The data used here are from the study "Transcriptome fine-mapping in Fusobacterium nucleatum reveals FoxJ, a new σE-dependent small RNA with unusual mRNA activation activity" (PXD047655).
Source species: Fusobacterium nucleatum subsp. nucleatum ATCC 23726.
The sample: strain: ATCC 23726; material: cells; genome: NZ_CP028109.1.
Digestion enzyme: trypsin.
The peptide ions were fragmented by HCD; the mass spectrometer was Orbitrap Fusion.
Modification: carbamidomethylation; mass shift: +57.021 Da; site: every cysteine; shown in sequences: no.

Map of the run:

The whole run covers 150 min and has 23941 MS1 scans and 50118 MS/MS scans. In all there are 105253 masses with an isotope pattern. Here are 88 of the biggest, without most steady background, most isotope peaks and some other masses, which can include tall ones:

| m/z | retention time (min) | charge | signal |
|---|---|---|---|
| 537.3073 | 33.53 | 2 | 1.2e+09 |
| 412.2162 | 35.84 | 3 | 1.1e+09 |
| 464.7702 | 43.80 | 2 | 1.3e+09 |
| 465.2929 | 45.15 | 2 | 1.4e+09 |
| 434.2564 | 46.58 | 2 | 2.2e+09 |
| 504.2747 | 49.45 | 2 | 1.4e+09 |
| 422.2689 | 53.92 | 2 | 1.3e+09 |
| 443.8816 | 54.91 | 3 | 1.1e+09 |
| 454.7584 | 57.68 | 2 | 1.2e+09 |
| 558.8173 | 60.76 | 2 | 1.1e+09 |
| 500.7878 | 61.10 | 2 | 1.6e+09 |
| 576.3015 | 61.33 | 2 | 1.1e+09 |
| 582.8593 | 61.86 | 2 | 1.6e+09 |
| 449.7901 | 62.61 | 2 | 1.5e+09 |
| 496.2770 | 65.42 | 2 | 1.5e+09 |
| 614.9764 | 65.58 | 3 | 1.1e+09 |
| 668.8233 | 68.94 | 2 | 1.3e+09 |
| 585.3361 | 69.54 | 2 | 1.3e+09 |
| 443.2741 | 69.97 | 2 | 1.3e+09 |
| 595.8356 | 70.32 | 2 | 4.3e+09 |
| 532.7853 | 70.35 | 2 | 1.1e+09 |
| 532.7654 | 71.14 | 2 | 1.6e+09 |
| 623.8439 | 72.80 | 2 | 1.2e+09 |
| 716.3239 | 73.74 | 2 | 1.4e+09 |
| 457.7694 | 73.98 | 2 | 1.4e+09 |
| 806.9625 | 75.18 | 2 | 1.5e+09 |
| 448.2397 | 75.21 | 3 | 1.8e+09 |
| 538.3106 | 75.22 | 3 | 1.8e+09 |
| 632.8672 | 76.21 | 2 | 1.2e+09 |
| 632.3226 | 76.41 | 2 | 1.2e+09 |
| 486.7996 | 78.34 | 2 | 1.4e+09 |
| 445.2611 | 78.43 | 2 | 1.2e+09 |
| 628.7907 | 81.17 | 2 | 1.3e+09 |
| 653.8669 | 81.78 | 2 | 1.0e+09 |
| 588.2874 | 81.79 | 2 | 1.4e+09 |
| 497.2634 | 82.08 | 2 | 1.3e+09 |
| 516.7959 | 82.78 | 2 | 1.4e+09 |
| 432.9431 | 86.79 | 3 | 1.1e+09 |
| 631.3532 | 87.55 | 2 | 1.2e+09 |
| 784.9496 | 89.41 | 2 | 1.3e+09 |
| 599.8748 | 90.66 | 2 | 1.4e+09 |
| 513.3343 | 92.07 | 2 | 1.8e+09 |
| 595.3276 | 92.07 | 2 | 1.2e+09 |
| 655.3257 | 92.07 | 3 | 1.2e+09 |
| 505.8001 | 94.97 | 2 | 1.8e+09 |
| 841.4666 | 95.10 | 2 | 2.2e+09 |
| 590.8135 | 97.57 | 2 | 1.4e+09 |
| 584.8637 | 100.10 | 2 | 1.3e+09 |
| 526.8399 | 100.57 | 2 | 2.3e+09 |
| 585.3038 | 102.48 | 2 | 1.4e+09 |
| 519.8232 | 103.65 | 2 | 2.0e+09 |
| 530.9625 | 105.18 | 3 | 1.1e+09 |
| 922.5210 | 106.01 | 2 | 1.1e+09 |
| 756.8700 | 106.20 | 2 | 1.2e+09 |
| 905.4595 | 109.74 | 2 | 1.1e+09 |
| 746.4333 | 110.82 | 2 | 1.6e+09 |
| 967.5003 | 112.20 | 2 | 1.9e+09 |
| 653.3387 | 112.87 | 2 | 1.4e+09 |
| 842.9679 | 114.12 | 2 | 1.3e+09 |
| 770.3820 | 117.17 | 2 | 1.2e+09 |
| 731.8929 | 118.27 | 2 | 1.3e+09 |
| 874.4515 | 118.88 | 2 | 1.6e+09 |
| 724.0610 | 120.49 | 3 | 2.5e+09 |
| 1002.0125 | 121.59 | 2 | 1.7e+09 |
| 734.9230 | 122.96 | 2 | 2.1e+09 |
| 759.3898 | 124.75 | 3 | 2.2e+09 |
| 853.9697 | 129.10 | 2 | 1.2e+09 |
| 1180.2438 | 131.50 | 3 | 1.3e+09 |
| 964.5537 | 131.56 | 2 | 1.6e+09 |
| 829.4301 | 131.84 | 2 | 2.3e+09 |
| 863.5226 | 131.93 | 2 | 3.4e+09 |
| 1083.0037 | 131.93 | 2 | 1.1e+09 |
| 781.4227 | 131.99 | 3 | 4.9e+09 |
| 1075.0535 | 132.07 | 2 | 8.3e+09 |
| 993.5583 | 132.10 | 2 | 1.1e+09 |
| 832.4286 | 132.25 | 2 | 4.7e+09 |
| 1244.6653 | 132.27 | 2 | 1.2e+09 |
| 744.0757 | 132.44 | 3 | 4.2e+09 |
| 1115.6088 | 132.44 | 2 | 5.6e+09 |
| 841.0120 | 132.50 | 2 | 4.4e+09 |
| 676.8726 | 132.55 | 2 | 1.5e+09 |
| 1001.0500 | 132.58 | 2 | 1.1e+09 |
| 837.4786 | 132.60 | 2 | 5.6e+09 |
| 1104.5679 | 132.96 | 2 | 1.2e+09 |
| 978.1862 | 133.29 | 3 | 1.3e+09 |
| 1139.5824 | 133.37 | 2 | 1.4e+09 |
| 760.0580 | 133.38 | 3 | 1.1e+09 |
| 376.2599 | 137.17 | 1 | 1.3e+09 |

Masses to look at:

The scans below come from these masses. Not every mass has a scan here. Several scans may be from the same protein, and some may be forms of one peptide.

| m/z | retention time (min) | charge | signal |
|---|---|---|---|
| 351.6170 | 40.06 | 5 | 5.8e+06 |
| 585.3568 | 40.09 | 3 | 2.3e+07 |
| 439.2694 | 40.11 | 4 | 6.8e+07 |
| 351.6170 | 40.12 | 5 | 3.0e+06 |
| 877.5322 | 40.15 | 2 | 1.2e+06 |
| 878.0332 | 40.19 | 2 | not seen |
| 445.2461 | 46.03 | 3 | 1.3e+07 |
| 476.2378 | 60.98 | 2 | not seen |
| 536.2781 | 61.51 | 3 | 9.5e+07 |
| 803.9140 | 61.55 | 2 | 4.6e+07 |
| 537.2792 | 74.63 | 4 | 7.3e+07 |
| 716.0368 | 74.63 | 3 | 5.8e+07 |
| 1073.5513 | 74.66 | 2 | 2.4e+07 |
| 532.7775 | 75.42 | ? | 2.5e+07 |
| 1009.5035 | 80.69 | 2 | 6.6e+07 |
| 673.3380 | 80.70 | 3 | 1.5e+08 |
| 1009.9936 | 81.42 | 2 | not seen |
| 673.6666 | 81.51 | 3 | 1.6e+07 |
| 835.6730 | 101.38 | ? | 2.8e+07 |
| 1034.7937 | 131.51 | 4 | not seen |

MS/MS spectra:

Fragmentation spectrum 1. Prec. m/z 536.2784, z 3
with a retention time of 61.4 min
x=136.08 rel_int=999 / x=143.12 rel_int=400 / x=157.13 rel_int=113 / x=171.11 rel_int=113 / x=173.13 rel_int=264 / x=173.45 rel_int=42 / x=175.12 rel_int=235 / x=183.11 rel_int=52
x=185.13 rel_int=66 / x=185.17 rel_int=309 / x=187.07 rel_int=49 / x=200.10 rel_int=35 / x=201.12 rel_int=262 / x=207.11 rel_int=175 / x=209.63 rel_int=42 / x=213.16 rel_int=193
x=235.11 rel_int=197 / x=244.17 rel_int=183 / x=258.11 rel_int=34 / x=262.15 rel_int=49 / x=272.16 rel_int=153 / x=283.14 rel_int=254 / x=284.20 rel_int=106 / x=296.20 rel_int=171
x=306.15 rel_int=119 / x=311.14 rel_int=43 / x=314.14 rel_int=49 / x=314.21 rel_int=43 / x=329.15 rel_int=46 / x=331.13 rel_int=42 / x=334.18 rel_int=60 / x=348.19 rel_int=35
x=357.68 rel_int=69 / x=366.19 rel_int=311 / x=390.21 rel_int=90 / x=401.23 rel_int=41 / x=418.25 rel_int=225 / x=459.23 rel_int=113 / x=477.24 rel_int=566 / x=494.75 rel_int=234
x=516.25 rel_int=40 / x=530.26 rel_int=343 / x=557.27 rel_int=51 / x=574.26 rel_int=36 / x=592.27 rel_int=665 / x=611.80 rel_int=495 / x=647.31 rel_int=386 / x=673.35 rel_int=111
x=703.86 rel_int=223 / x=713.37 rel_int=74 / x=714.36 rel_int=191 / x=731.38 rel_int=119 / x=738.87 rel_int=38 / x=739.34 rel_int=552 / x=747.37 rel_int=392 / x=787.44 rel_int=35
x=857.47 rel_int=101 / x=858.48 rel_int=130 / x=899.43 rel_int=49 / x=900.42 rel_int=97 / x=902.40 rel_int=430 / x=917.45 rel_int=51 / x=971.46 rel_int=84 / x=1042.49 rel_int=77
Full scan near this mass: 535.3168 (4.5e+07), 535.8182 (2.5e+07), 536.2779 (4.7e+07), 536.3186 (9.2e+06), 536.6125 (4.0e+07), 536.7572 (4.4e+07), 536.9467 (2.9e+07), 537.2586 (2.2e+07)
Top candidate: ISLAYAAGEPTDSRR [0.99]
Protein: R-phenyllactate dehydratase, medium subunit (fldB, D5RC20)
Interpreted peaks:
175.12 y1
418.25 y3
209.63 y3^2
731.38 y6
366.19 y6^2
917.45 y8
459.23 y8^2
494.75 y9^2
530.26 y10^2
611.80 y11^2
647.31 y12^2
703.86 y13^2
747.37 y14^2
201.12 b2
314.21 b3
401.23 y3-17
516.25 y4-17
713.37 y6-18
714.36 y6-17
357.68 y6-17^2
899.43 y8-18
900.42 y8-17
971.46 y9-17
1042.49 y10-17
183.11 b2-18
296.20 b3-18
173.13 a2
157.13 int LA-28
185.13 int LA
187.07 int GE
200.10 int AAG
207.11 int AY-28
235.11 int AY
258.11 int AGE
272.16 int SLA
306.15 int AYA
314.14 int PTD
329.15 int AAGE
348.19 int LAY
557.27 int PTDSR
136.08 immonium Y
Looks chimeric with: GIYFDSGTGR, charge 2, m/z 536.76; its peaks: b2 171.11, b3 334.18, y4 390.21, y5 477.24, y6 592.27, y7 739.34, y8 902.40

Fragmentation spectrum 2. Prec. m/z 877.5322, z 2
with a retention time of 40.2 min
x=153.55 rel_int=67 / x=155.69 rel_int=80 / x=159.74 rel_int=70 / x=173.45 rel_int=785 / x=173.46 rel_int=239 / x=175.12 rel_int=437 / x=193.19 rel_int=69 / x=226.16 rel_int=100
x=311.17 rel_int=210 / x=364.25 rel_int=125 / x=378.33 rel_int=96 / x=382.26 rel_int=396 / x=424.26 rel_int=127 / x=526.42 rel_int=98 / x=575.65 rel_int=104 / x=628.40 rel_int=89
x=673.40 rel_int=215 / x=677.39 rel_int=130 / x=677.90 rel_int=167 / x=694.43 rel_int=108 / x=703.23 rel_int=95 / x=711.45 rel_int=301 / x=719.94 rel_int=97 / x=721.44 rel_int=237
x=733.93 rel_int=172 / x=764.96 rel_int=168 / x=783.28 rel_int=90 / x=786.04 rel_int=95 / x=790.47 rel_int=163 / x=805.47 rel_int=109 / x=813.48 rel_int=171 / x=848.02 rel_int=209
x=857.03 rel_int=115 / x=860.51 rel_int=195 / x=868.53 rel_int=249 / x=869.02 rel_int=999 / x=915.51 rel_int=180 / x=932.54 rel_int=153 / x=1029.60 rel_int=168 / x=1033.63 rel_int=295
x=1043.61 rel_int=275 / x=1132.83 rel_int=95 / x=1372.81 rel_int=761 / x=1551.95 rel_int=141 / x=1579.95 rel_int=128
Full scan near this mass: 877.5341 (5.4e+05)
Top candidate: KPRPIEGHKPAAAILR [0.99]
Protein: R-phenyllactate dehydratase, medium subunit (fldB, D5RC20)
Interpreted peaks:
175.12 y1
711.45 y7
1033.63 y10
1372.81 y13
764.96 y14^2
813.48 y15^2
226.16 b2
382.26 b3
721.44 b6
915.51 b8
1043.61 b9
677.39 b13^2
733.93 b14^2
1579.95 b15
790.47 b15^2
694.43 y7-17
677.90 y13-18^2
364.25 b3-18
1551.95 a15
868.53 p-18^2
869.02 p-17^2
311.17 int PAAA
424.26 int PAAAI

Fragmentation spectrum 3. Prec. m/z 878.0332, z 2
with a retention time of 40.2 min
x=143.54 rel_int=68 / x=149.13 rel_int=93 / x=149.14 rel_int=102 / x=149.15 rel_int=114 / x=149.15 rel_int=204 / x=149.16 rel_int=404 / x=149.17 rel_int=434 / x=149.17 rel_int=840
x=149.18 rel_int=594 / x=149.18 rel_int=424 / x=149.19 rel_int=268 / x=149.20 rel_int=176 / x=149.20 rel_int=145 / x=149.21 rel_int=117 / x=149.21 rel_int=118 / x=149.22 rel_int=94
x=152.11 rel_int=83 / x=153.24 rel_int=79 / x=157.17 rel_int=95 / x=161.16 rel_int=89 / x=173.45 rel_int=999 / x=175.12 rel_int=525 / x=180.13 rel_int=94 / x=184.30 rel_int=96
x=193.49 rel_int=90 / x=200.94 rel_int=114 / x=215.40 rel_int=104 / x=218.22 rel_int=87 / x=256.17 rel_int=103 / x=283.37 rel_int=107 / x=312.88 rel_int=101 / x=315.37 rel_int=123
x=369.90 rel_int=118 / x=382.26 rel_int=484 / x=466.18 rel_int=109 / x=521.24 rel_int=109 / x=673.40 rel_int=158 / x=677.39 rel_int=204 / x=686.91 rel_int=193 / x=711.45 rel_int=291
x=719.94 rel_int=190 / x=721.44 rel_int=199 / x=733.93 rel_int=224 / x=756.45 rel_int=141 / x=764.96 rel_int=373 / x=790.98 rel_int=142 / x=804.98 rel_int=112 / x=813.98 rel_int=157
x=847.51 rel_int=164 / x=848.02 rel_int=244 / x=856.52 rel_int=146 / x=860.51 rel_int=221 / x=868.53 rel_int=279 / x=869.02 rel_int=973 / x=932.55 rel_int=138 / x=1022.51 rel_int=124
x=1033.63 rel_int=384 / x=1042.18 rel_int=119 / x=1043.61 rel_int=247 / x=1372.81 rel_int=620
Top candidate: KPRPIEGHKPAAAILR selected as M+1 [0.90]
Protein: R-phenyllactate dehydratase, medium subunit (fldB, D5RC20)
Interpreted peaks:
175.12 y1
711.45 y7
1033.63 y10
1372.81 y13
686.91 y13^2
764.96 y14^2
382.26 b3
721.44 b6
1043.61 b9
677.39 b13^2
733.93 b14^2
756.45 y14-17^2
804.98 y15-17^2
868.53 p-18^2
869.02 p-17^2

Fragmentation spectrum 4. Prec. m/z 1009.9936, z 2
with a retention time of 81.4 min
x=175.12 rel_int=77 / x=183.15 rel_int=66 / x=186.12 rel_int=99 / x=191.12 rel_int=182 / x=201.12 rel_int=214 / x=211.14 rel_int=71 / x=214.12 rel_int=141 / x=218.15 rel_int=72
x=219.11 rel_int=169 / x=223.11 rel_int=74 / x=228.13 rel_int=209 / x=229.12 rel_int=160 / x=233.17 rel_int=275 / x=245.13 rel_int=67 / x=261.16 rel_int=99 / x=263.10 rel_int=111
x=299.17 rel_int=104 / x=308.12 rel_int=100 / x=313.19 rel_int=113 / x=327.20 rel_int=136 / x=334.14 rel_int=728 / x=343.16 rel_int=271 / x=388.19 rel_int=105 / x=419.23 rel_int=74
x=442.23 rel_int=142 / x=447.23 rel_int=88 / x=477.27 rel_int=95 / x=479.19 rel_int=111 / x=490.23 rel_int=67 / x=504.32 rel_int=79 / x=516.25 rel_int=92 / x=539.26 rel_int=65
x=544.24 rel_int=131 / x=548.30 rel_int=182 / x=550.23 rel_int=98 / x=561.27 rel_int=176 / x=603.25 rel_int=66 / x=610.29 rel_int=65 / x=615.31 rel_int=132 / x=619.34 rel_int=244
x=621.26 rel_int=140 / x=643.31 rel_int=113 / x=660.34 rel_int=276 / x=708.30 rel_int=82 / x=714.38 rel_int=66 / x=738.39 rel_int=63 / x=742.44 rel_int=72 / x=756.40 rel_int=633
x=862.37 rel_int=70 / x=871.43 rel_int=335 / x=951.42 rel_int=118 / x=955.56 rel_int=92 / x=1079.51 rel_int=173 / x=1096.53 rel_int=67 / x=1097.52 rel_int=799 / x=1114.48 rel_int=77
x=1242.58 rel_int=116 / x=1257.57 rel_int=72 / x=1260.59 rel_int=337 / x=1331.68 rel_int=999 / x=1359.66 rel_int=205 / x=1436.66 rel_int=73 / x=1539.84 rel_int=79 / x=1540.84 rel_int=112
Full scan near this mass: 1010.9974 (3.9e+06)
Top candidate: AFDLNVVYPEN[Deamidated]HAASTAAK [0.99]
Protein: R-phenyllactate dehydratase, medium subunit (fldB, D5RC20)
Interpreted peaks:
218.15 y2
477.27 y5
548.30 y6
619.34 y7
756.40 y8
871.43 y9
1097.52 y11
1260.59 y12
1359.66 y13
219.11 b2
334.14 b3
447.23 b4
561.27 b5
660.34 b6
201.12 y2-17
738.39 y8-18
1079.51 y11-18
1242.58 y12-18
544.24 b5-17
643.31 b6-17
191.12 a2
419.23 a4
186.12 int NV-28
214.12 int NV
228.13 int LN
229.12 int DL
263.10 int FD
313.19 int NVV
327.20 int LNV
343.16 int DLN
442.23 int DLNV
479.19 int PEN[Deamidated]H
490.23 int FDLN
550.23 int PEN[Deamidated]HA
621.26 int PEN[Deamidated]HAA

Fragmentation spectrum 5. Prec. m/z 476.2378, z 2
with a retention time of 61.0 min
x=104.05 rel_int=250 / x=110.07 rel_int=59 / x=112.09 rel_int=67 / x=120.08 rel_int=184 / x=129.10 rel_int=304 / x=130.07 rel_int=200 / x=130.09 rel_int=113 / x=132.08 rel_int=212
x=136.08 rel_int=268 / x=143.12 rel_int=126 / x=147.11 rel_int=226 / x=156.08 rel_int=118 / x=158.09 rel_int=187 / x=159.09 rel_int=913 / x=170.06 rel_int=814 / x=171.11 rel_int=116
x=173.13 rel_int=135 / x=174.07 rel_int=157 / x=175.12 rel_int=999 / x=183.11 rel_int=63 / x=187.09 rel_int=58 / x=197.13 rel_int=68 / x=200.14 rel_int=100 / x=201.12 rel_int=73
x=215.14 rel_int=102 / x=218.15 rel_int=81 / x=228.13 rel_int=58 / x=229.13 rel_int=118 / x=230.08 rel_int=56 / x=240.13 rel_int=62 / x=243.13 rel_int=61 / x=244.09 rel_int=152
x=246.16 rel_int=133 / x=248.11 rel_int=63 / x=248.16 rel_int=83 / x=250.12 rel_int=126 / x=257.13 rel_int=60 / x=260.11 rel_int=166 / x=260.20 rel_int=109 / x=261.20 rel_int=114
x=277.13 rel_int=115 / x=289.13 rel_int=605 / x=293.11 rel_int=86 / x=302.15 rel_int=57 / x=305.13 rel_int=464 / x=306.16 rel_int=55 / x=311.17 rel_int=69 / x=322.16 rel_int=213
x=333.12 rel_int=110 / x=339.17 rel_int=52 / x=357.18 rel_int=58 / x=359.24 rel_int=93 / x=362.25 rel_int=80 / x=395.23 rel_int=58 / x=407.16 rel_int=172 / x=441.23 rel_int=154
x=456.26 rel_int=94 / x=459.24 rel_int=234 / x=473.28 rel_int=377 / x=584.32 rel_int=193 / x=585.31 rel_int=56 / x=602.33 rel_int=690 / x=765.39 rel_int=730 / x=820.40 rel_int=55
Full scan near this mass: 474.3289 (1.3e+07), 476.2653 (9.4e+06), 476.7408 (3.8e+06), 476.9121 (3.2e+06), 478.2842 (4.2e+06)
Top candidate: WYENIAR [0.99]
Protein: R-phenyllactate dehydratase, medium subunit (fldB, D5RC20)
Interpreted peaks:
175.12 y1
246.16 y2
359.24 y3
473.28 y4
602.33 y5
765.39 y6
158.09 y1-17
229.13 y2-17
456.26 y4-17
584.32 y5-18
322.16 a2
200.14 int NI-28
228.13 int NI
244.09 int EN
293.11 int YE
339.17 int ENI-18
357.18 int ENI
407.16 int YEN
112.09 immonium R-17
136.08 immonium Y
159.09 immonium W

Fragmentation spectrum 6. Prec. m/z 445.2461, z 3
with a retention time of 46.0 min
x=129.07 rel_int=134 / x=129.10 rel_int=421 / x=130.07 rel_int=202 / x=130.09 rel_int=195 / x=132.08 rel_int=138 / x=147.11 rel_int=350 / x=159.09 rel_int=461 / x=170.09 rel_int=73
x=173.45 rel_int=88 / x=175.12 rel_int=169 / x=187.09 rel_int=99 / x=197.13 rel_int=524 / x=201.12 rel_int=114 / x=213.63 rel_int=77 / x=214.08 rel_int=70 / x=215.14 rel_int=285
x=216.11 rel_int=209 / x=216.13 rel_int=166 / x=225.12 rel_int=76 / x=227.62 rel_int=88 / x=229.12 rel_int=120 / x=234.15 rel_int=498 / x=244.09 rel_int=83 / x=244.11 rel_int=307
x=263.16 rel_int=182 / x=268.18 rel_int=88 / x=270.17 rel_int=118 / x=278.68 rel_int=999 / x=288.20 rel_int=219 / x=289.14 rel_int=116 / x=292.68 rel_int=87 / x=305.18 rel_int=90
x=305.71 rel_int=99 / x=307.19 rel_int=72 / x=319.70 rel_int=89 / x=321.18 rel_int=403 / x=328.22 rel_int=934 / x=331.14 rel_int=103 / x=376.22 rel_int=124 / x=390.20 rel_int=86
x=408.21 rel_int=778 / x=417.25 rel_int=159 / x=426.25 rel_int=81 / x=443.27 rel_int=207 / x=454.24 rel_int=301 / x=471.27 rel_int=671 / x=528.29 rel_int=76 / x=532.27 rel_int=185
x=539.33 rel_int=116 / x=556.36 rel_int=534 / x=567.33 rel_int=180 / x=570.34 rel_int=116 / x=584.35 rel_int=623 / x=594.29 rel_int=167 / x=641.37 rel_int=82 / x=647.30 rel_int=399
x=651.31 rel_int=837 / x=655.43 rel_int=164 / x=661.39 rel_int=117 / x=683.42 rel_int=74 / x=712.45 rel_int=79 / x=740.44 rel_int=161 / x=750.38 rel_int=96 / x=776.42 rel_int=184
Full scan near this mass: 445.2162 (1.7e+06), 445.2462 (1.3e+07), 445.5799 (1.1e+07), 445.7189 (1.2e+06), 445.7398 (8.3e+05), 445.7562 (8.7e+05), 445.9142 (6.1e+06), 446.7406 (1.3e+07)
Top candidate: KRGELVGWSSSK [0.99]
Protein: R-phenyllactate dehydratase, medium subunit (fldB, D5RC20)
Interpreted peaks:
147.11 y1
234.15 y2
321.18 y3
408.21 y4
594.29 y5
651.31 y6
750.38 y7
471.27 b4
584.35 b5
292.68 b5^2
683.42 b6
740.44 b7
129.10 y1-18
130.09 y1-17
216.13 y2-18
390.20 y4-18
289.14 y5-17^2
268.18 b2-17
454.24 b4-17
227.62 b4-17^2
567.33 b5-17
443.27 a4
556.36 a5
655.43 a6
712.45 a7
216.11 int GW-28
244.11 int GW
331.14 int GWS
159.09 immonium W

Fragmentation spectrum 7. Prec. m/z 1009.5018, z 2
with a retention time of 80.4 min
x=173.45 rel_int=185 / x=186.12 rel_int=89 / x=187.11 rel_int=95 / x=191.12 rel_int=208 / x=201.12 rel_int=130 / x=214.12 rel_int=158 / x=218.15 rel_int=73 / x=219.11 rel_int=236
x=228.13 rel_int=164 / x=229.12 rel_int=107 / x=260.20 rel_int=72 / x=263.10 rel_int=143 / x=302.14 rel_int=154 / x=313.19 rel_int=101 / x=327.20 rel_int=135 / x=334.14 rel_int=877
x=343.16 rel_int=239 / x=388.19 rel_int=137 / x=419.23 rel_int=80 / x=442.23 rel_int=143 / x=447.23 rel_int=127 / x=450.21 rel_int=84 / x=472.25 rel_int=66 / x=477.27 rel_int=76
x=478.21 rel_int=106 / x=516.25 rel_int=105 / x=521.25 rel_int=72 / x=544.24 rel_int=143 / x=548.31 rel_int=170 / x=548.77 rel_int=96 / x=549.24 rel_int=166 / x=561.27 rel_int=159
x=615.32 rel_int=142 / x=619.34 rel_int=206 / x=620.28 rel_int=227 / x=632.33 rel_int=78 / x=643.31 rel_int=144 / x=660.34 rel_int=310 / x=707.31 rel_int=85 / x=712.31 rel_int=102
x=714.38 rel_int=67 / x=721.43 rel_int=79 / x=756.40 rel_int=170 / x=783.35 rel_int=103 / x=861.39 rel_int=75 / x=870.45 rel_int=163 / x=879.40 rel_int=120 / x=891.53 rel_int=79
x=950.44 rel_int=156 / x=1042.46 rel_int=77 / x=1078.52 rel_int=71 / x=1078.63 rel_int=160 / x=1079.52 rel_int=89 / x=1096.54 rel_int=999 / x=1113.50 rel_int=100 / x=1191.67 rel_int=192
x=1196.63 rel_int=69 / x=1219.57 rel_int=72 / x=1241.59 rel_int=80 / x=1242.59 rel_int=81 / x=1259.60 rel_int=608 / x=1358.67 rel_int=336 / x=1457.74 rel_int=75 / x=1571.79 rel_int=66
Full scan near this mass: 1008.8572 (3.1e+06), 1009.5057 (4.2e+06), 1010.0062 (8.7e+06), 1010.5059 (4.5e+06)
Relative to scan 4, this peptide measures about 0.98 Da lighter. The peaks in common include that scan's b4, b5, b6, y2, y5, y6, y7 and y8. Shifted by that mass: scan 4's y9 to 870.45, y11 to 1096.54, y12 to 1259.60, y13 to 1358.67.
Top candidate: AFDLNVVYPENHAASTAAK [0.99]
Protein: R-phenyllactate dehydratase, medium subunit (fldB, D5RC20)
Interpreted peaks:
218.15 y2
477.27 y5
548.31 y6
619.34 y7
756.40 y8
870.45 y9
1096.54 y11
548.77 y11^2
1259.60 y12
1358.67 y13
1457.74 y14
1571.79 y15
219.11 b2
334.14 b3
447.23 b4
561.27 b5
660.34 b6
201.12 y2-17
1078.52 y11-18
1079.52 y11-17
1241.59 y12-18
1242.59 y12-17
544.24 b5-17
643.31 b6-17
191.12 a2
419.23 a4
186.12 int NV-28
214.12 int NV
228.13 int LN
229.12 int DL
263.10 int FD
313.19 int NVV
327.20 int LNV
343.16 int DLN
442.23 int DLNV
478.21 int PENH
549.24 int PENHA
620.28 int PENHAA

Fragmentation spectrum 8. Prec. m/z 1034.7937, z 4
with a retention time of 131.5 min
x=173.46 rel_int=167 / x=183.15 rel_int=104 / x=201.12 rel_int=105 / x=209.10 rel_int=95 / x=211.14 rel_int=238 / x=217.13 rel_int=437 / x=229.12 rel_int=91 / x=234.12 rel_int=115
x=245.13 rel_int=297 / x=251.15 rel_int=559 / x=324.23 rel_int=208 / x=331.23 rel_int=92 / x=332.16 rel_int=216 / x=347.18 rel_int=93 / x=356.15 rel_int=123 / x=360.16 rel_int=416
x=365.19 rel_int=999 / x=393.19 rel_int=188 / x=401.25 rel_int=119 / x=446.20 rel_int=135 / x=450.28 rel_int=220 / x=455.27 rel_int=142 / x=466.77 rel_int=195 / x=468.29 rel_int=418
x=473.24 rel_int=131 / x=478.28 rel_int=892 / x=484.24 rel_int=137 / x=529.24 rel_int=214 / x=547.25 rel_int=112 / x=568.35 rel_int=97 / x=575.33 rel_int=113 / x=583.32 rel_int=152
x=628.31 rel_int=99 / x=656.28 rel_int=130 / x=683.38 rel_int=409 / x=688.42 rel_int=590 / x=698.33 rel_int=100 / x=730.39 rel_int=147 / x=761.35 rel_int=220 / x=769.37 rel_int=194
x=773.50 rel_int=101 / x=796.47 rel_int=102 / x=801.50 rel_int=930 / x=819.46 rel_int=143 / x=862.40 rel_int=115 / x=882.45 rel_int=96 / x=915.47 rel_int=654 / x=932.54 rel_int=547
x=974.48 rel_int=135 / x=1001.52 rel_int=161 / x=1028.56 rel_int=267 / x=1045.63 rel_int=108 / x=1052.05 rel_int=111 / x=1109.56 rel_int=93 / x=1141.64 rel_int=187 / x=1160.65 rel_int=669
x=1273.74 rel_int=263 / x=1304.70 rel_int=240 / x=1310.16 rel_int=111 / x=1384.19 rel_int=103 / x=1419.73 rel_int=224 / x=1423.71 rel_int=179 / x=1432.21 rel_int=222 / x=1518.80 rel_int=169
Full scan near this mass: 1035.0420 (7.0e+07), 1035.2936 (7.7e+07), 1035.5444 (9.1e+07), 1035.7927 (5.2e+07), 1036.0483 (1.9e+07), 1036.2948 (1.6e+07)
Top candidate: IHNIPLIMIDIPFSNTVDTPEEKVDYLIGQFDHAIK [0.99]
Protein: R-phenyllactate dehydratase, medium subunit (fldB, D5RC20)
Interpreted peaks:
331.23 y3
468.29 y4
583.32 y5
730.39 y6
915.47 y8
1028.56 y9
1141.64 y10
1304.70 y11
1419.73 y12
1518.80 y13
1001.52 y17^2
1052.05 y18^2
1109.56 y19^2
1310.16 y23^2
1432.21 y25^2
251.15 b2
365.19 b3
478.28 b4
575.33 b5
688.42 b6
801.50 b7
401.25 b7^2
932.54 b8
466.77 b8^2
1045.63 b9
1160.65 b10
1273.74 b11
450.28 y4-18
1423.71 y25-17^2
347.18 b3-18
773.50 a7
183.15 int IP-28
201.12 int TV
209.10 int HA
211.14 int IP
217.13 int PF-28
229.12 int ID
245.13 int PF
324.23 int IPL
332.16 int PFS
356.15 int PEE
360.16 int MID
446.20 int PFSN
455.27 int PLIM
473.24 int IMID
484.24 int PEEK
547.25 int PFSNT
568.35 int PLIMI
683.38 int PLIMID
698.33 int PEEKVD

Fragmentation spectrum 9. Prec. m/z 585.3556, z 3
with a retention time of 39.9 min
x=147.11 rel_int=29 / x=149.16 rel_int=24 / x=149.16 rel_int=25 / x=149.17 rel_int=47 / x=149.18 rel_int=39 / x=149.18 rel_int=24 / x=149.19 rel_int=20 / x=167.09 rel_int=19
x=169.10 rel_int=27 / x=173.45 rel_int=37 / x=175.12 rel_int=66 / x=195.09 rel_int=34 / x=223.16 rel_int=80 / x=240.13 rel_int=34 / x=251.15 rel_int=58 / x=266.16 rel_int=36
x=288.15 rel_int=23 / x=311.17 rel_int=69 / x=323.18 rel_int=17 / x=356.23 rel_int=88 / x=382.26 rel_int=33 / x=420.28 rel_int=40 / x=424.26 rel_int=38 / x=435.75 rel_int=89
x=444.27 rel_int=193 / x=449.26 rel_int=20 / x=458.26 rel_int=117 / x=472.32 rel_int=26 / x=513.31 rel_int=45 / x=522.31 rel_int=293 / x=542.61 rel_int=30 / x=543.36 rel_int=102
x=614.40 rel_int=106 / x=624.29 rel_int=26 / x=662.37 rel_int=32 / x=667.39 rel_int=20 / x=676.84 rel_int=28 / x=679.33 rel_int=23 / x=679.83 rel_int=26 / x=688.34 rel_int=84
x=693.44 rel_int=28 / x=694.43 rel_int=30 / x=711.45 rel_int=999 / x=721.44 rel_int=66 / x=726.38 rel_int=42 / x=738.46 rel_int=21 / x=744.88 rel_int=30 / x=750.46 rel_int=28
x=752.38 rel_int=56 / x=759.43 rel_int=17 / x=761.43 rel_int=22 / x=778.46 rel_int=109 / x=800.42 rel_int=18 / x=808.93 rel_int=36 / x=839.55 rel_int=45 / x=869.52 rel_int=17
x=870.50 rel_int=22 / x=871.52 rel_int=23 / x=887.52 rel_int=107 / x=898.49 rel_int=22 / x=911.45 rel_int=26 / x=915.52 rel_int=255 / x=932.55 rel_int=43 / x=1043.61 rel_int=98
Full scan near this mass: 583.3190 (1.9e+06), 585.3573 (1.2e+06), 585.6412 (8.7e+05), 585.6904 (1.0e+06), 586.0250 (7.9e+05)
Same neutral mass as scan 2, in a different charge state and at about the same time. The peaks in common include that scan's b3, b6, b8, b9, y1 and y7.
Top candidate: KPRPIEGHKPAAAILR [0.99]
Protein: R-phenyllactate dehydratase, medium subunit (fldB, D5RC20)
Interpreted peaks:
175.12 y1
472.32 y4
543.36 y5
614.40 y6
711.45 y7
356.23 y7^2
839.55 y8
420.28 y8^2
382.26 b3
721.44 b6
778.46 b7
915.52 b8
458.26 b8^2
1043.61 b9
522.31 b9^2
694.43 y7-17
761.43 b7-17
898.49 b8-17
449.26 b8-18^2
513.31 b9-18^2
693.44 a6
750.46 a7
887.52 a8
167.09 int GH-28
169.10 int PA
195.09 int GH
240.13 int PAA
266.16 int HK
311.17 int PAAA
323.18 int GHK
424.26 int PAAAI
662.37 int PIEGHK

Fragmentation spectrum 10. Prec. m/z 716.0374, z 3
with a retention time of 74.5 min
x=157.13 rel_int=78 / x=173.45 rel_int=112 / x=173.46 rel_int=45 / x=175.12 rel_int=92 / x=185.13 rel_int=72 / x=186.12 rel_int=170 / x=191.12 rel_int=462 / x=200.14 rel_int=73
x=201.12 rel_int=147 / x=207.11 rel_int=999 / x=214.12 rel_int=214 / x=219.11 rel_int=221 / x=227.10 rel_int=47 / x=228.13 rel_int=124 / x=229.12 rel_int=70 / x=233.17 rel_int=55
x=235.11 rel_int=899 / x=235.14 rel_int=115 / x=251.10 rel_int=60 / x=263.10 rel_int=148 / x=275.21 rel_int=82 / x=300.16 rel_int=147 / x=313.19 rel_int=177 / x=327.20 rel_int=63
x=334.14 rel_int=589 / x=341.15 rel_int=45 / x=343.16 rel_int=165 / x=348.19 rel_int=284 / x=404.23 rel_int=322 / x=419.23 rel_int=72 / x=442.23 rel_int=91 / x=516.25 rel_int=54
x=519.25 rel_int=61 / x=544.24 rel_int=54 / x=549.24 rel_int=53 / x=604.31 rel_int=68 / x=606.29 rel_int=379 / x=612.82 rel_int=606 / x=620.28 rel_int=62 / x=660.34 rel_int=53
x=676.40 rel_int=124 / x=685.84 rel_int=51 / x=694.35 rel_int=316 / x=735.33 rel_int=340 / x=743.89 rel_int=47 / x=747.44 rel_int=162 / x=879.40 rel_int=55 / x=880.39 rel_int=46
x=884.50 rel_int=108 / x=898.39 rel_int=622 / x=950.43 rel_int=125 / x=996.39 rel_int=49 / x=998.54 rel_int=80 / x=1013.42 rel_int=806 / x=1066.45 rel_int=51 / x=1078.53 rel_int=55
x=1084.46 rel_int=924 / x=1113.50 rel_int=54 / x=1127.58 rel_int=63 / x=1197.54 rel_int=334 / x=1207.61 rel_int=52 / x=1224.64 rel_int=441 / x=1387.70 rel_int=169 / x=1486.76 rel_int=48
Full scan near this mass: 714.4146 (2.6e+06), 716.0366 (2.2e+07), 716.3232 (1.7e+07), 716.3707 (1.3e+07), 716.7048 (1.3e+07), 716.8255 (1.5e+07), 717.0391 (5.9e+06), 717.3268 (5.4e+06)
Against scan 7, the neutral mass is about 128.10 Da heavier. The peaks in common include that scan's b2, b3 and b6. Shifted by that mass: scan 7's y6 to 676.40 (y7 here), y7 to 747.44 (y8 here), y8 to 884.50 (y9 here), y9 to 998.54 (y10 here), y11 to 1224.64 (y12 here).
Top candidate: AFDLNVVYPENHAASTAAKK [0.99]
Protein: R-phenyllactate dehydratase, medium subunit (fldB, D5RC20)
Interpreted peaks:
275.21 y2
676.40 y7
747.44 y8
884.50 y9
998.54 y10
1127.58 y11
1224.64 y12
612.82 y12^2
1387.70 y13
694.35 y13^2
1486.76 y14
743.89 y14^2
219.11 b2
334.14 b3
660.34 b6
1207.61 y12-17
604.31 y12-17^2
685.84 y13-17^2
544.24 b5-17
191.12 a2
313.19 int NVV
327.20 int LNV
341.15 int PEN
343.16 int DLN
442.23 int DLNV
549.24 int PENHA
620.28 int PENHAA

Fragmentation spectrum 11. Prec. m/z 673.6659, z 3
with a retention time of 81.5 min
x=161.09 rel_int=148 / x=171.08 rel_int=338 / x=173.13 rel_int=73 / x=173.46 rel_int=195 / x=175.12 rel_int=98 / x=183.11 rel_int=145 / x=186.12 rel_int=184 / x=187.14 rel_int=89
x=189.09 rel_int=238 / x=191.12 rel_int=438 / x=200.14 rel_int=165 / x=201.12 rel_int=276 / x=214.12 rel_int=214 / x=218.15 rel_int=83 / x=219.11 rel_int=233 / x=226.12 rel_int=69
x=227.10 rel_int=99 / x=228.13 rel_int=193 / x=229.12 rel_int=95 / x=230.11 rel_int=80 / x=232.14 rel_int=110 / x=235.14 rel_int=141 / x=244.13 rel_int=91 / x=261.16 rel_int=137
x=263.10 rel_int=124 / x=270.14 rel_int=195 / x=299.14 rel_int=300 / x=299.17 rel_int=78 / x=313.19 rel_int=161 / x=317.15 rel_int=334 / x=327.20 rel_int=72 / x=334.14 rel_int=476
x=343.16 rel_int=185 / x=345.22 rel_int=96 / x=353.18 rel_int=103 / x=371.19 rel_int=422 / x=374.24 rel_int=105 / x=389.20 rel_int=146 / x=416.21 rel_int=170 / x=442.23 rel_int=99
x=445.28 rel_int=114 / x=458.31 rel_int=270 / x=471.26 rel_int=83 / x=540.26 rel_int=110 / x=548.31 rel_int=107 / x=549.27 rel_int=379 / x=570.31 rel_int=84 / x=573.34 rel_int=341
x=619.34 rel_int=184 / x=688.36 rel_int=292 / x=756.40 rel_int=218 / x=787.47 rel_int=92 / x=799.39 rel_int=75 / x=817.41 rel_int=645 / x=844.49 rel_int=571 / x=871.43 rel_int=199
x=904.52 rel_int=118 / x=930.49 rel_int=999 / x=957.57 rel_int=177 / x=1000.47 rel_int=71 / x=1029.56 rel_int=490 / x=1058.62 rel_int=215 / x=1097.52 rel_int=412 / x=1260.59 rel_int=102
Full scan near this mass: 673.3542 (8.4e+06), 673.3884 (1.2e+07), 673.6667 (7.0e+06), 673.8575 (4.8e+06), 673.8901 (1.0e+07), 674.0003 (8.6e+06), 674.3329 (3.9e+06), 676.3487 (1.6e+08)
The same neutral mass as scan 4, in a different charge state and at about the same time. Recurring here: scan 4's b3, y2, y6, y7, y8, y9, y11 and y12.
Top candidate: AFDLNVVYPEN[Deamidated]HAASTAAK [0.99]
Protein: R-phenyllactate dehydratase, medium subunit (fldB, D5RC20)
Interpreted peaks:
218.15 y2
548.31 y6
619.34 y7
756.40 y8
871.43 y9
1000.47 y10
1097.52 y11
549.27 y11^2
1260.59 y12
219.11 b2
334.14 b3
200.14 y2-18
201.12 y2-17
540.26 y11-18^2
191.12 a2
226.12 int TAA-18
230.11 int AAS
244.13 int TAA
313.19 int NVV
327.20 int LNV
343.16 int DLN
442.23 int DLNV

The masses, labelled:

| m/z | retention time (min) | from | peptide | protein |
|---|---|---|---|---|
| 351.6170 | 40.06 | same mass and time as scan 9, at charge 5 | KPRPIEGHKPAAAILR | fldB |
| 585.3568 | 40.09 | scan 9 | KPRPIEGHKPAAAILR | fldB |
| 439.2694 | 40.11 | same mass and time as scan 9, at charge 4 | KPRPIEGHKPAAAILR | fldB |
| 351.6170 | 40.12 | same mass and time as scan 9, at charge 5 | KPRPIEGHKPAAAILR | fldB |
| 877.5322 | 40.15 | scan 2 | KPRPIEGHKPAAAILR | fldB |
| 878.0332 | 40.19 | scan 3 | KPRPIEGHKPAAAILR selected as M+1 | fldB |
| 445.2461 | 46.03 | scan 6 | KRGELVGWSSSK | fldB |
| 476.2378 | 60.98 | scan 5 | WYENIAR | fldB |
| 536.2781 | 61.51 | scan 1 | ISLAYAAGEPTDSRR | fldB |
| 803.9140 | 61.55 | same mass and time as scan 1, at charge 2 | ISLAYAAGEPTDSRR | fldB |
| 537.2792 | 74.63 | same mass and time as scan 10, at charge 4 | AFDLNVVYPENHAASTAAKK | fldB |
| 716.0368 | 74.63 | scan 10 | AFDLNVVYPENHAASTAAKK | fldB |
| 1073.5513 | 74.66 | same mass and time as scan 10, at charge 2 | AFDLNVVYPENHAASTAAKK | fldB |
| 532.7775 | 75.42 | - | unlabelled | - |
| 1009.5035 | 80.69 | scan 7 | AFDLNVVYPENHAASTAAK | fldB |
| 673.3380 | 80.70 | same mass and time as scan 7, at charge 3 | AFDLNVVYPENHAASTAAK | fldB |
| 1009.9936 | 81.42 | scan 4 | AFDLNVVYPEN[Deamidated]HAASTAAK | fldB |
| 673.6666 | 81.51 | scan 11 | AFDLNVVYPEN[Deamidated]HAASTAAK | fldB |
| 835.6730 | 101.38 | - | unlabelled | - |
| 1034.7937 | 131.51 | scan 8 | IHNIPLIMIDIPFSNTVDTPEEKVDYLIGQFDHAIK | fldB |

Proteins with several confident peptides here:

- Scans 1, 2, 3, 4, 5, 6, 7, 8, 9, 10 and 11: 7 peptides of R-phenyllactate dehydratase, medium subunit (fldB, D5RC20). These scans cover residues 12-27, 42-53, 61-80, 104-118 and 138-180 of its 442 residues.